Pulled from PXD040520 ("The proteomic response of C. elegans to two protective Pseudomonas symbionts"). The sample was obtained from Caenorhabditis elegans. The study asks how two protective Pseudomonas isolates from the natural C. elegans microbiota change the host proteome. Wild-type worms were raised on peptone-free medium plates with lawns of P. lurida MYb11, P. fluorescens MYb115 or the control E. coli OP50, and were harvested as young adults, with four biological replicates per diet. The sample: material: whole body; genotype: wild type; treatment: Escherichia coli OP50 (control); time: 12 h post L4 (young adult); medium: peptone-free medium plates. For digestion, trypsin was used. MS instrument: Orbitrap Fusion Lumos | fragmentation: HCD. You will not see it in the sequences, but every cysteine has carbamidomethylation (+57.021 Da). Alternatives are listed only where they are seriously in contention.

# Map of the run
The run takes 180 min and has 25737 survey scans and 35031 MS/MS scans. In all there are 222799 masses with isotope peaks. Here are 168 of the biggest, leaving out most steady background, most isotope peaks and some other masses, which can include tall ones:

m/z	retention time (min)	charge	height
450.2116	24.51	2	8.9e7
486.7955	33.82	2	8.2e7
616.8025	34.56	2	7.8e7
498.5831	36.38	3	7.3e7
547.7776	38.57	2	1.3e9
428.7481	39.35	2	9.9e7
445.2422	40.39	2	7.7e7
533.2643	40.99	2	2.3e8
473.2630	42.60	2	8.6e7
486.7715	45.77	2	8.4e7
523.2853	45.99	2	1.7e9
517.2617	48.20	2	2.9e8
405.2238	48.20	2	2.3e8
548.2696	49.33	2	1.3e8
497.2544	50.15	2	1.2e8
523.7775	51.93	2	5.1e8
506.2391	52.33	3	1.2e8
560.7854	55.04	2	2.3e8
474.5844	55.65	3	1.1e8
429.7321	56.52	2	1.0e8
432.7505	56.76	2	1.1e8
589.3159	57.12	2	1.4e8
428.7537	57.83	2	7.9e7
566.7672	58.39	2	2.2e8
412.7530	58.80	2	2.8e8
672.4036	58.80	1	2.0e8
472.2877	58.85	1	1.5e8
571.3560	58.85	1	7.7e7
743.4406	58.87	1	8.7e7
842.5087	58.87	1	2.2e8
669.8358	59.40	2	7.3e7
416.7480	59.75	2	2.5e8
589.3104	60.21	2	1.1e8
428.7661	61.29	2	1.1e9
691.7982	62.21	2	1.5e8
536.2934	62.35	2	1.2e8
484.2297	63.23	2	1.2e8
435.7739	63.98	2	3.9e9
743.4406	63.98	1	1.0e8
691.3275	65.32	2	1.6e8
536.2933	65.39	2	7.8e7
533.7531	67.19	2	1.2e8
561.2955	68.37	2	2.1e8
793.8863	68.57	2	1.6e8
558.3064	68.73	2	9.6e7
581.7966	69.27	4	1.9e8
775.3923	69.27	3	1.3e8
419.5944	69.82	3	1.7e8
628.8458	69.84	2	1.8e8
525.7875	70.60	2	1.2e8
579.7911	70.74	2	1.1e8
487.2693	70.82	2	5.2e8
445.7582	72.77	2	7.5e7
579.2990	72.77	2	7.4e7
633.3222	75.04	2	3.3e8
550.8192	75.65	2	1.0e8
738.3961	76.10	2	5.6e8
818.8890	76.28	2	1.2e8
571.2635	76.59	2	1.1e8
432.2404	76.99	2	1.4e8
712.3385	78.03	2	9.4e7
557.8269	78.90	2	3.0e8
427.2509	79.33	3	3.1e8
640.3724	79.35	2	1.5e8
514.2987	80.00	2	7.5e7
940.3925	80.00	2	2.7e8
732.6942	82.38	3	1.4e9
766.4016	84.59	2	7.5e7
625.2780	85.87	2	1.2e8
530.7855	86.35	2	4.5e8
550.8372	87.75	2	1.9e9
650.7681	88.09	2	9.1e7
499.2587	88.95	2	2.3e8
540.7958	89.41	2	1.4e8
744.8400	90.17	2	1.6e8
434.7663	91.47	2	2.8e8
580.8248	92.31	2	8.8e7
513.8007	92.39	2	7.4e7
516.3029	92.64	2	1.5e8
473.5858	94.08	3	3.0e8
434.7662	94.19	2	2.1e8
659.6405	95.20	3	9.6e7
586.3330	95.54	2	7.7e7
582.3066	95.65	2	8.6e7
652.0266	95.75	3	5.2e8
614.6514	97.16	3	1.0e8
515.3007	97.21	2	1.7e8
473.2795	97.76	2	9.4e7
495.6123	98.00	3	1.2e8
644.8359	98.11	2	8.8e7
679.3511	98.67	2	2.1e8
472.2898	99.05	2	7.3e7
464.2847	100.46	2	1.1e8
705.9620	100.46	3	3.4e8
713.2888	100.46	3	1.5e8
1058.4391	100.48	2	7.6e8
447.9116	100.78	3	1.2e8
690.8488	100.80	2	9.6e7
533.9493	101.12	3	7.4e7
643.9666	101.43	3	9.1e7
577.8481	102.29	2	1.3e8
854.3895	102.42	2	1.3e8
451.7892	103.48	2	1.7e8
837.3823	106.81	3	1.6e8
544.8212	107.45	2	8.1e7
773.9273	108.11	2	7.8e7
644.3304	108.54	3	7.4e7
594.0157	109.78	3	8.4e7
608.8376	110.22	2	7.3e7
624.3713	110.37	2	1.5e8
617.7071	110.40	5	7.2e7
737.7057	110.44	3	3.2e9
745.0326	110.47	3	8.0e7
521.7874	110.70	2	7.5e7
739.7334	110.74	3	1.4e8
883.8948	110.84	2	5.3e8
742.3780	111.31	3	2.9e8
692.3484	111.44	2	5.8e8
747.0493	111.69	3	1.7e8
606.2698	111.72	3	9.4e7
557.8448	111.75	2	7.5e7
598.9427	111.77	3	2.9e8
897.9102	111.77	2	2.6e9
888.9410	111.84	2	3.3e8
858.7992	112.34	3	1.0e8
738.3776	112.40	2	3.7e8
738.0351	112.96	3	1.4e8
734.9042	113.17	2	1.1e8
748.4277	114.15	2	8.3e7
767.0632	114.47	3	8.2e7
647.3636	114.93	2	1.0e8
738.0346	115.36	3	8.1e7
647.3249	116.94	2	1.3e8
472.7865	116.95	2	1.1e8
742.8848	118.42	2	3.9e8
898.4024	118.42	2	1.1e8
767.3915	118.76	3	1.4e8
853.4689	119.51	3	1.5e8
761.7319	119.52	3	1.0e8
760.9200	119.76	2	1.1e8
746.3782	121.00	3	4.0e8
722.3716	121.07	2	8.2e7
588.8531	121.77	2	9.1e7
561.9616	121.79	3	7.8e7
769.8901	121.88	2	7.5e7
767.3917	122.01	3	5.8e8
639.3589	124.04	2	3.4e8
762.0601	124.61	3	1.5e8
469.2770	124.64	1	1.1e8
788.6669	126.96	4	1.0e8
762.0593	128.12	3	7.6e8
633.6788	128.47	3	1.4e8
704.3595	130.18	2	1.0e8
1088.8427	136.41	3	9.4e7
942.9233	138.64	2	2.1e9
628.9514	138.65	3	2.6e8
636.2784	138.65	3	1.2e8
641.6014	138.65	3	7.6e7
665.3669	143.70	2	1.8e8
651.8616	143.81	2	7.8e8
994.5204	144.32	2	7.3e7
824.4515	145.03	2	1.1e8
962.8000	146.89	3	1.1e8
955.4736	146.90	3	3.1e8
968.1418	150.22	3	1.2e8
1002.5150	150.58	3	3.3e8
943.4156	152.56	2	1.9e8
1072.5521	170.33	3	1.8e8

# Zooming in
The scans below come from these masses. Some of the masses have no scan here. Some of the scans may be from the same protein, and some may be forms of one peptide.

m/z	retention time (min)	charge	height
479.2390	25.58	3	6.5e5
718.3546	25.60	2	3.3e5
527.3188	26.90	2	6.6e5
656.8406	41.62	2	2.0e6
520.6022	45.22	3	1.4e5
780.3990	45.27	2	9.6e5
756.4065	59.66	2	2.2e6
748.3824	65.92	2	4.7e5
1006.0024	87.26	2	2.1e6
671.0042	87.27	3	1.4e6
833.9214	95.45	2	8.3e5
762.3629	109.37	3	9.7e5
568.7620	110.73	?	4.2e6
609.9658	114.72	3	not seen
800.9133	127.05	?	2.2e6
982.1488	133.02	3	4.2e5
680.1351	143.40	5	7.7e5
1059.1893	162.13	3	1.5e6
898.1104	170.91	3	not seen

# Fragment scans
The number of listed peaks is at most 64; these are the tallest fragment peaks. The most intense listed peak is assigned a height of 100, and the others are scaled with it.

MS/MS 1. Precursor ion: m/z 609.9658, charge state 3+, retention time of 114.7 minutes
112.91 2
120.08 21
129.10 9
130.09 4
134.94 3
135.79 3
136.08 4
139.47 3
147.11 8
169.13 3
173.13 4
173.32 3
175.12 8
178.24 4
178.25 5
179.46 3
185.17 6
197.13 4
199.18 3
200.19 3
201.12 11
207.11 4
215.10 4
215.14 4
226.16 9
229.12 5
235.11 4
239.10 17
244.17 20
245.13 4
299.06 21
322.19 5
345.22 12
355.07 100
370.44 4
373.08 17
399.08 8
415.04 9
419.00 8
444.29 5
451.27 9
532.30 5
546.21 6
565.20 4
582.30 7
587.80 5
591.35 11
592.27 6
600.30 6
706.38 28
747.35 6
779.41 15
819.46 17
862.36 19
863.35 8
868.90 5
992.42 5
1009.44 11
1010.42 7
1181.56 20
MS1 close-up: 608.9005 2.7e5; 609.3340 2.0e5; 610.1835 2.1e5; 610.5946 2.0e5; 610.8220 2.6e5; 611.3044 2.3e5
First choice: KPTADSM[Oxidation]DFLDFVTPK (near certain)
From: Nucleolar protein 16 (CELE_F49E2.5, A0A4V0IKJ7)
Matched peaks: 147.11 = y1; 244.17 = y2; 345.22 = y3; 444.29 = y4; 591.35 = y5; 706.38 = y6; 819.46 = y7; 226.16 = b2; 600.30 = b6; 862.36 = b8; 1009.44 = b9; 129.10 = y1-18; 130.09 = y1-17; 582.30 = b6-18; 992.42 = b9-17; 120.08 = imm(F)

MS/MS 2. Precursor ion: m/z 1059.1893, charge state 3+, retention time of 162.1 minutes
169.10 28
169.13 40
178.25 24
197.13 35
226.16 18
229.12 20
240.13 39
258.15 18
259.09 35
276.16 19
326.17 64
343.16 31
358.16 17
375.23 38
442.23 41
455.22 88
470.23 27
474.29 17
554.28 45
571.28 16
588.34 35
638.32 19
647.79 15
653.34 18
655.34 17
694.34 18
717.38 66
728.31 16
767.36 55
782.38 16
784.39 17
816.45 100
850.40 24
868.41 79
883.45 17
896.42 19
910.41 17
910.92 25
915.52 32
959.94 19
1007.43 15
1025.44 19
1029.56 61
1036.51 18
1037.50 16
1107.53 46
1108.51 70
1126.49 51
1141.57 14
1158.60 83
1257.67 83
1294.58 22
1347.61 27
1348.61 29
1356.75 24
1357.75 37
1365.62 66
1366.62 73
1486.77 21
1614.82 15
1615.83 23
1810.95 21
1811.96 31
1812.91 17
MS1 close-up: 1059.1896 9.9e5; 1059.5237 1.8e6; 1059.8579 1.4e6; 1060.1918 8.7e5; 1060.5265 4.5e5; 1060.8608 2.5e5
First choice: EEPKDEPAETPAAPVEEVVENVVENVVEK (near certain)
From: Nucleolar protein 16 (CELE_F49E2.5, A0A4V0IKJ7)
Matched peaks: 276.16 = y2; 375.23 = y3; 474.29 = y4; 588.34 = y5; 717.38 = y6; 816.45 = y7; 915.52 = y8; 1029.56 = y9; 1158.60 = y10; 1257.67 = y11; 1356.75 = y12; 1614.82 = y14; 1810.95 = y16; 259.09 = b2; 728.31 = b6; 1025.44 = b9; 1126.49 = b10; 1294.58 = b12; 647.79 = b12^2; 1365.62 = b13; 910.41 = b17^2; 959.94 = b18^2; 258.15 = y2-18; 1141.57 = y10-17; 1007.43 = b9-18; 1347.61 = b13-18; 169.10 = internal PA; 169.13 = internal PV-28; 197.13 = internal PV; 226.16 = internal PK; 229.12 = internal VE; 240.13 = internal PAA; 326.17 = internal PVE; 343.16 = internal VEN; 358.16 = internal VEE; 442.23 = internal VVEN; 455.22 = internal PVEE; 470.23 = internal EPKD; 554.28 = internal PVEEV; 638.32 = internal PKDEPA; 1348.61 = b13-18 iso1; 1357.75 = y12 iso1; 1366.62 = b13 iso1; 1615.83 = y14 iso1; 1811.96 = y16 iso1

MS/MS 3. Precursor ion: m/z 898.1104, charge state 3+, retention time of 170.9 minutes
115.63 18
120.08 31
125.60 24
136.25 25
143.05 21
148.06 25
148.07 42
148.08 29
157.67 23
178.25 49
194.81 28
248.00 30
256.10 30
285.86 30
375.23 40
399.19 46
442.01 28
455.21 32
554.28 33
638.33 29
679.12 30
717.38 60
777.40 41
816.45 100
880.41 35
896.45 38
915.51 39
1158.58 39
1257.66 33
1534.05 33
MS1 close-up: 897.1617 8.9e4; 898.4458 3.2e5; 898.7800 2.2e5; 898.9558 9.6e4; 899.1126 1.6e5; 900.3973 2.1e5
Compared with scan 2, the neutral mass is about 483.24 Da lighter. The peaks in common include scan 2's y3, y6, y7, y8, y10 and y11.
First choice: DEPAETPAAPVEEVVENVVENVVEK (very likely)
From: Nucleolar protein 16 (CELE_F49E2.5, A0A4V0IKJ7)
Matched peaks: 375.23 = y3; 717.38 = y6; 816.45 = y7; 915.51 = y8; 1158.58 = y10; 1257.66 = y11; 399.19 = internal PAET; 455.21 = internal PVEE; 554.28 = internal PVEEV

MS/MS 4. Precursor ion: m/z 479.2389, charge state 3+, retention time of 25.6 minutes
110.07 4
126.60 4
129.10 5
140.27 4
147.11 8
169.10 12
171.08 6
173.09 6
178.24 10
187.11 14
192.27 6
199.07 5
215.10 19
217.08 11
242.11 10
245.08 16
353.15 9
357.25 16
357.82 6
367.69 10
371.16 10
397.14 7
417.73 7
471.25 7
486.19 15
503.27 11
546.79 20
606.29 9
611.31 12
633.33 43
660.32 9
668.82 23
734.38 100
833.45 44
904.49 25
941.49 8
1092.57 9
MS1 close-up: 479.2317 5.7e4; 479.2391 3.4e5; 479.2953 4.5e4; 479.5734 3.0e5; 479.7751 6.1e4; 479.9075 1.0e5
First choice: VDESTAVTSENRK (near certain)
From: Nucleolar protein 16 (CELE_F49E2.5, A0A4V0IKJ7)
Matched peaks: 147.11 = y1; 633.33 = y5; 734.38 = y6; 367.69 = y6^2; 833.45 = y7; 904.49 = y8; 503.27 = y9^2; 1092.57 = y10; 546.79 = y10^2; 611.31 = y11^2; 668.82 = y12^2; 215.10 = b2; 129.10 = y1-18; 187.11 = a2; 173.09 = internal TA; 199.07 = internal ES-18; 217.08 = internal ES; 245.08 = internal DE

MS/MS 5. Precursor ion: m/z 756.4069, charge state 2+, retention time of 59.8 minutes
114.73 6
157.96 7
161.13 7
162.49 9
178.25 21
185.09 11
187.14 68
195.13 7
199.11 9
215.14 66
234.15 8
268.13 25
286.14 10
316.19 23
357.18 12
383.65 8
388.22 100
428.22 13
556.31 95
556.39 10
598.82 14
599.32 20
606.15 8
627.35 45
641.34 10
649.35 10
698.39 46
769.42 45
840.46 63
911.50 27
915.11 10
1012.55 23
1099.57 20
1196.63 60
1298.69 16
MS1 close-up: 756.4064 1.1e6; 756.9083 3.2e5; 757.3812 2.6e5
First choice: TITPSTAAAAAPAPGSK (near certain)
From: Nucleolar protein 16 (CELE_F49E2.5, A0A4V0IKJ7)
Matched peaks: 234.15 = y2; 388.22 = y4; 556.31 = y6; 627.35 = y7; 698.39 = y8; 769.42 = y9; 840.46 = y10; 911.50 = y11; 1012.55 = y12; 1099.57 = y13; 1196.63 = y14; 598.82 = y14^2; 649.35 = y15^2; 215.14 = b2; 316.19 = b3; 187.14 = a2; 185.09 = internal PS; 199.11 = internal TP; 268.13 = internal TPS-18; 286.14 = internal TPS; 357.18 = internal PSTA; 428.22 = internal PSTAA; 599.32 = y14^2 iso1

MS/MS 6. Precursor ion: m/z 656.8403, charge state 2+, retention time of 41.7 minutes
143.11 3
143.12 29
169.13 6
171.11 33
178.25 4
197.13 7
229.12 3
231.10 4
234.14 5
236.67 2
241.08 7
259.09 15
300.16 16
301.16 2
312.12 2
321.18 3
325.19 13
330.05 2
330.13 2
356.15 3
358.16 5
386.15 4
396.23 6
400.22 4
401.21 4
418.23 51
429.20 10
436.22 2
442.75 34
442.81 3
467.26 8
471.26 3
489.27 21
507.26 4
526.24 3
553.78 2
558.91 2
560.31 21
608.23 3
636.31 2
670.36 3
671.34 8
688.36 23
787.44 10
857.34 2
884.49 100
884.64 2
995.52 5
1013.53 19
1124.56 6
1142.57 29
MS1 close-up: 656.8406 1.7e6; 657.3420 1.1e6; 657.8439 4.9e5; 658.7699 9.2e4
First choice: AVEEPVQAAPSSK (near certain)
From: Nucleolar protein 16 (CELE_F49E2.5, A0A4V0IKJ7)
Matched peaks: 234.14 = y2; 321.18 = y3; 418.23 = y4; 489.27 = y5; 560.31 = y6; 688.36 = y7; 787.44 = y8; 884.49 = y9; 442.75 = y9^2; 1013.53 = y10; 1142.57 = y11; 171.11 = b2; 300.16 = b3; 429.20 = b4; 400.22 = y4-18; 401.21 = y4-17; 471.26 = y5-18; 670.36 = y7-18; 671.34 = y7-17; 995.52 = y10-18; 1124.56 = y11-18; 143.12 = a2; 169.13 = internal PV-28; 197.13 = internal PV; 229.12 = internal VE; 231.10 = internal EE-28; 241.08 = internal EE-18; 259.09 = internal EE; 325.19 = internal PVQ; 356.15 = internal EEP; 358.16 = internal VEE; 396.23 = internal PVQA; 467.26 = internal PVQAA

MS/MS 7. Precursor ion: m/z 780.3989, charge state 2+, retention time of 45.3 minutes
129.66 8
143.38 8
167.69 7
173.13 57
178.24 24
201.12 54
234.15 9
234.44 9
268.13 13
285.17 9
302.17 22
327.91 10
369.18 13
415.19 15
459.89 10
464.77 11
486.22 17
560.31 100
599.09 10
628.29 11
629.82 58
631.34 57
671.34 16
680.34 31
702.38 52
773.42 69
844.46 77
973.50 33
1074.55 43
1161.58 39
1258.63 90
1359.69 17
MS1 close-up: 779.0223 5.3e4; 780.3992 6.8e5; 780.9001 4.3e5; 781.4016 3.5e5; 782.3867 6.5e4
First choice: TVTPSTEAAAAPASASK (near certain)
From: Nucleolar protein 16 (CELE_F49E2.5, A0A4V0IKJ7)
Matched peaks: 234.15 = y2; 560.31 = y6; 631.34 = y7; 702.38 = y8; 773.42 = y9; 844.46 = y10; 973.50 = y11; 1074.55 = y12; 1161.58 = y13; 1258.63 = y14; 629.82 = y14^2; 680.34 = y15^2; 201.12 = b2; 302.17 = b3; 671.34 = y15-18^2; 173.13 = a2; 415.19 = internal PSTE; 486.22 = internal PSTEA

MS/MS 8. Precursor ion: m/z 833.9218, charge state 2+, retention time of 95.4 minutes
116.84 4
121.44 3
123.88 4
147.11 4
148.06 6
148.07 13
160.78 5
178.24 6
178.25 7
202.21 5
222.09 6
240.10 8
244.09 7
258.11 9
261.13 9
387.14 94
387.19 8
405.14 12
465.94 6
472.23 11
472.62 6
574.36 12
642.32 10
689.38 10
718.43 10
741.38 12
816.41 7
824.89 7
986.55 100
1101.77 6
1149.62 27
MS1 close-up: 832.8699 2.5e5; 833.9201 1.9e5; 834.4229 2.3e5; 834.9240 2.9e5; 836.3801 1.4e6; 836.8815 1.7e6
First choice: EQM[Oxidation]LYPTVDTQVVK (near certain)
From: Protein pat-12 (pat-12, Q95QA6)
Matched peaks: 147.11 = y1; 574.36 = y5; 689.38 = y6; 986.55 = y9; 1149.62 = y10; 258.11 = b2; 405.14 = b3; 240.10 = b2-18; 387.14 = b3-18; 261.13 = internal M[Oxidation]L

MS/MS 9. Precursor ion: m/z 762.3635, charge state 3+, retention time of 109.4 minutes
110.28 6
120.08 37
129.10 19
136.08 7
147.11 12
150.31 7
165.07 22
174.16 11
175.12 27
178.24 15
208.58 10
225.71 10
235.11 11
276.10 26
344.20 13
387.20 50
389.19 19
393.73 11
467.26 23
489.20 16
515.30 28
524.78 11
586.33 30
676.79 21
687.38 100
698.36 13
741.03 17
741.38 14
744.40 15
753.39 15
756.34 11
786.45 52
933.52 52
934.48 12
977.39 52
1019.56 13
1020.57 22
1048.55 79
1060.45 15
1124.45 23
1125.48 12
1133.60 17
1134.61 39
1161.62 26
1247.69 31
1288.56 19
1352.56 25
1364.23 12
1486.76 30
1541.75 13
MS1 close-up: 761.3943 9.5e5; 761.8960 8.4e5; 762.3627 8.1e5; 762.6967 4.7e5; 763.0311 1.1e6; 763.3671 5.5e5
First choice: KPTADDSM[Oxidation]DFLDFVTAKPDR (near certain)
From: Nucleolar protein 16 (CELE_F49E2.5, A0A4V0IKJ7)
Matched peaks: 175.12 = y1; 387.20 = y3; 515.30 = y4; 586.33 = y5; 687.38 = y6; 344.20 = y6^2; 786.45 = y7; 393.73 = y7^2; 933.52 = y8; 467.26 = y8^2; 1048.55 = y9; 524.78 = y9^2; 1161.62 = y10; 977.39 = b9; 489.20 = b9^2; 1124.45 = b10; 1352.56 = b12; 676.79 = b12^2; 741.03 = p-64^3; 120.08 = imm(F)

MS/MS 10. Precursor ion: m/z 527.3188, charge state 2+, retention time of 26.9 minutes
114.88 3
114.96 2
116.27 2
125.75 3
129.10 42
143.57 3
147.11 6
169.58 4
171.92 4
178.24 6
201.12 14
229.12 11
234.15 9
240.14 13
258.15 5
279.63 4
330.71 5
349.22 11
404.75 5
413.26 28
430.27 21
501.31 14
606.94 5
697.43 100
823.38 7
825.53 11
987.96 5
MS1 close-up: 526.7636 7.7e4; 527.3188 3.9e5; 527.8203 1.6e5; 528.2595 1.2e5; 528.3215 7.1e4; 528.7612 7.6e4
First choice: VEKPVAPVSK (near certain)
From: Nucleolar protein 16 (CELE_F49E2.5, A0A4V0IKJ7)
Matched peaks: 147.11 = y1; 234.15 = y2; 430.27 = y4; 501.31 = y5; 697.43 = y7; 349.22 = y7^2; 825.53 = y8; 413.26 = y8^2; 229.12 = b2; 129.10 = y1-18; 404.75 = y8-17^2; 201.12 = a2; 240.14 = internal EK-18; 258.15 = internal EK

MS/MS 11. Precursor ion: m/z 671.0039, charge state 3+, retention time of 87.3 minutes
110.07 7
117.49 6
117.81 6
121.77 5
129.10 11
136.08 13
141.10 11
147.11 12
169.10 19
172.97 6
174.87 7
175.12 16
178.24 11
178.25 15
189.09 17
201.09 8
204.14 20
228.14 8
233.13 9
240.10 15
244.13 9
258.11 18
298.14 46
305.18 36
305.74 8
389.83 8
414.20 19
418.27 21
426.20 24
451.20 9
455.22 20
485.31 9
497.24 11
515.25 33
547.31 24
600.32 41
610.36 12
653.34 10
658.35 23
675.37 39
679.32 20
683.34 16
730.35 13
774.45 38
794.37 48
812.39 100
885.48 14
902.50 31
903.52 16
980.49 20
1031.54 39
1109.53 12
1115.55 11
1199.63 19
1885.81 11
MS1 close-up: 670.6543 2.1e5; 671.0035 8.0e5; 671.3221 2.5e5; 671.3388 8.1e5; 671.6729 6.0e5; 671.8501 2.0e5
First choice: TPTNTPAEPAEQVQEITGK (near certain)
From: Nucleolar protein 16 (CELE_F49E2.5, A0A4V0IKJ7)
Matched peaks: 147.11 = y1; 204.14 = y2; 305.18 = y3; 418.27 = y4; 547.31 = y5; 675.37 = y6; 774.45 = y7; 902.50 = y8; 1031.54 = y9; 1199.63 = y11; 600.32 = y11^2; 414.20 = b4; 515.25 = b5; 683.34 = b7; 812.39 = b8; 980.49 = b10; 1109.53 = b11; 129.10 = y1-18; 658.35 = y6-17; 885.48 = y8-17; 497.24 = b5-18; 794.37 = b8-18; 141.10 = internal PA-28; 169.10 = internal PA; 201.09 = internal AE; 228.14 = internal QV; 240.10 = internal EQ-18; 258.11 = internal EQ; 298.14 = internal PAE; 426.20 = internal PAEQ

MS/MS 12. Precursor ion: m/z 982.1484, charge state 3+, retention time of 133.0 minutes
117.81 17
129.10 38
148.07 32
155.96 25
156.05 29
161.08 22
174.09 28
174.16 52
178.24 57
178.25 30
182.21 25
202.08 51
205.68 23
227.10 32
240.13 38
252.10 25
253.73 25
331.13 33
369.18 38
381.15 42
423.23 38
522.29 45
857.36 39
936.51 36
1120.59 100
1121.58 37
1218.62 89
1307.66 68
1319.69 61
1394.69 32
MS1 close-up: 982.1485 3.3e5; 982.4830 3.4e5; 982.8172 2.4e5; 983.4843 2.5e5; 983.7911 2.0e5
First choice: NSESESAPAAEPVKEVTPEIVEEVFEK (very likely)
From: Nucleolar protein 16 (CELE_F49E2.5, A0A4V0IKJ7)
Matched peaks: 423.23 = y3; 522.29 = y4; 1121.58 = y9; 1218.62 = y10; 1319.69 = y11; 936.51 = y16^2; 1120.59 = y20^2; 1307.66 = y24^2; 202.08 = b2; 331.13 = b3; 129.10 = y1-18; 174.09 = a2; 227.10 = internal EP; 240.13 = internal APA; 369.18 = internal PAAE

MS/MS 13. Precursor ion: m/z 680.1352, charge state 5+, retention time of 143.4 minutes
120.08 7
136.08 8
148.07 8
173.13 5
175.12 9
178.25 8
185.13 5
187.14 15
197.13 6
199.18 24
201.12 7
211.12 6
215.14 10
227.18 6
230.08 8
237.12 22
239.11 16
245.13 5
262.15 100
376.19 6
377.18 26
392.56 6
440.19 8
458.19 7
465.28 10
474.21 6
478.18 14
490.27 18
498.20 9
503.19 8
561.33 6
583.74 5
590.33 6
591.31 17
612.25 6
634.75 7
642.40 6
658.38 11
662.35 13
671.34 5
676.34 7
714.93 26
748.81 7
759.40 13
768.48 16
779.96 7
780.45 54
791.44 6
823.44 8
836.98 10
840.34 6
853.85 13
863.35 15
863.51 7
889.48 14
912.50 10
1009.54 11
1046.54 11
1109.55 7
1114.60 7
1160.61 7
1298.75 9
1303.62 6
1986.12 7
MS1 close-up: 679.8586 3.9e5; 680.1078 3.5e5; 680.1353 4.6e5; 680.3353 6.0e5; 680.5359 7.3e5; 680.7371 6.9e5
First choice: no confident match

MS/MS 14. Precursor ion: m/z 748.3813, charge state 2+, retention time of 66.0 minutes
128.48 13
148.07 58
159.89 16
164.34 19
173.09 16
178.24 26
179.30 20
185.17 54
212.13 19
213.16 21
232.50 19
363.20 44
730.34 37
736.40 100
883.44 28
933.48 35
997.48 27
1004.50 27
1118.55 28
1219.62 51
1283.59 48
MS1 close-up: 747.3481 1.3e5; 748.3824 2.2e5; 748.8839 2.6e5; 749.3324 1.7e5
First choice: VITNANM[Oxidation]PYISTR (very likely)
From: Protein pat-12 (pat-12, Q95QA6)
Matched peaks: 363.20 = y3; 736.40 = y6; 883.44 = y7; 997.48 = y8; 213.16 = b2; 933.48 = y8-64; 185.17 = a2

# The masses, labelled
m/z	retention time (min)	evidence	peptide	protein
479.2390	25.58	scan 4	VDESTAVTSENRK	Nucleolar protein 16 (A0A4V0IKJ7)
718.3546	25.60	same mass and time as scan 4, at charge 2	VDESTAVTSENRK	Nucleolar protein 16 (A0A4V0IKJ7)
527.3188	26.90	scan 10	VEKPVAPVSK	Nucleolar protein 16 (A0A4V0IKJ7)
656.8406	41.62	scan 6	AVEEPVQAAPSSK	Nucleolar protein 16 (A0A4V0IKJ7)
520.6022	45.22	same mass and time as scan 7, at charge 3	TVTPSTEAAAAPASASK	Nucleolar protein 16 (A0A4V0IKJ7)
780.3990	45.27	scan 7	TVTPSTEAAAAPASASK	Nucleolar protein 16 (A0A4V0IKJ7)
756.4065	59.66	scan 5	TITPSTAAAAAPAPGSK	Nucleolar protein 16 (A0A4V0IKJ7)
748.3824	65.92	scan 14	VITNANM[Oxidation]PYISTR	pat-12
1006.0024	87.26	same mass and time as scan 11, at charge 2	TPTNTPAEPAEQVQEITGK	Nucleolar protein 16 (A0A4V0IKJ7)
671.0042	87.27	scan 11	TPTNTPAEPAEQVQEITGK	Nucleolar protein 16 (A0A4V0IKJ7)
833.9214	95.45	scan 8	EQM[Oxidation]LYPTVDTQVVK	pat-12
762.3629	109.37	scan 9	KPTADDSM[Oxidation]DFLDFVTAKPDR	Nucleolar protein 16 (A0A4V0IKJ7)
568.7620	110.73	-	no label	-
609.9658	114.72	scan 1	KPTADSM[Oxidation]DFLDFVTPK	Nucleolar protein 16 (A0A4V0IKJ7)
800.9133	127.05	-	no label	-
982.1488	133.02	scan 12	NSESESAPAAEPVKEVTPEIVEEVFEK	Nucleolar protein 16 (A0A4V0IKJ7)
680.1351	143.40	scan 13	no label	-
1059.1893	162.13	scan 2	EEPKDEPAETPAAPVEEVVENVVENVVEK	Nucleolar protein 16 (A0A4V0IKJ7)
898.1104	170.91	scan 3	DEPAETPAAPVEEVVENVVENVVEK	Nucleolar protein 16 (A0A4V0IKJ7)

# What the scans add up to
- Scans 1, 2, 3, 4, 5, 6, 7, 9, 10, 11 and 12: 11 peptides of Nucleolar protein 16 (CELE_F49E2.5, A0A4V0IKJ7). These scans cover residues 196-214, 339-367, 435-467, 479-491, 692-707, 809-818, 938-954, 962-988 and 990-1006 of its 1316 residues.
- Scans 8 and 14: 2 peptides of Protein pat-12 (pat-12, Q95QA6). These scans cover residues 96-108 and 340-353 of its 663 residues.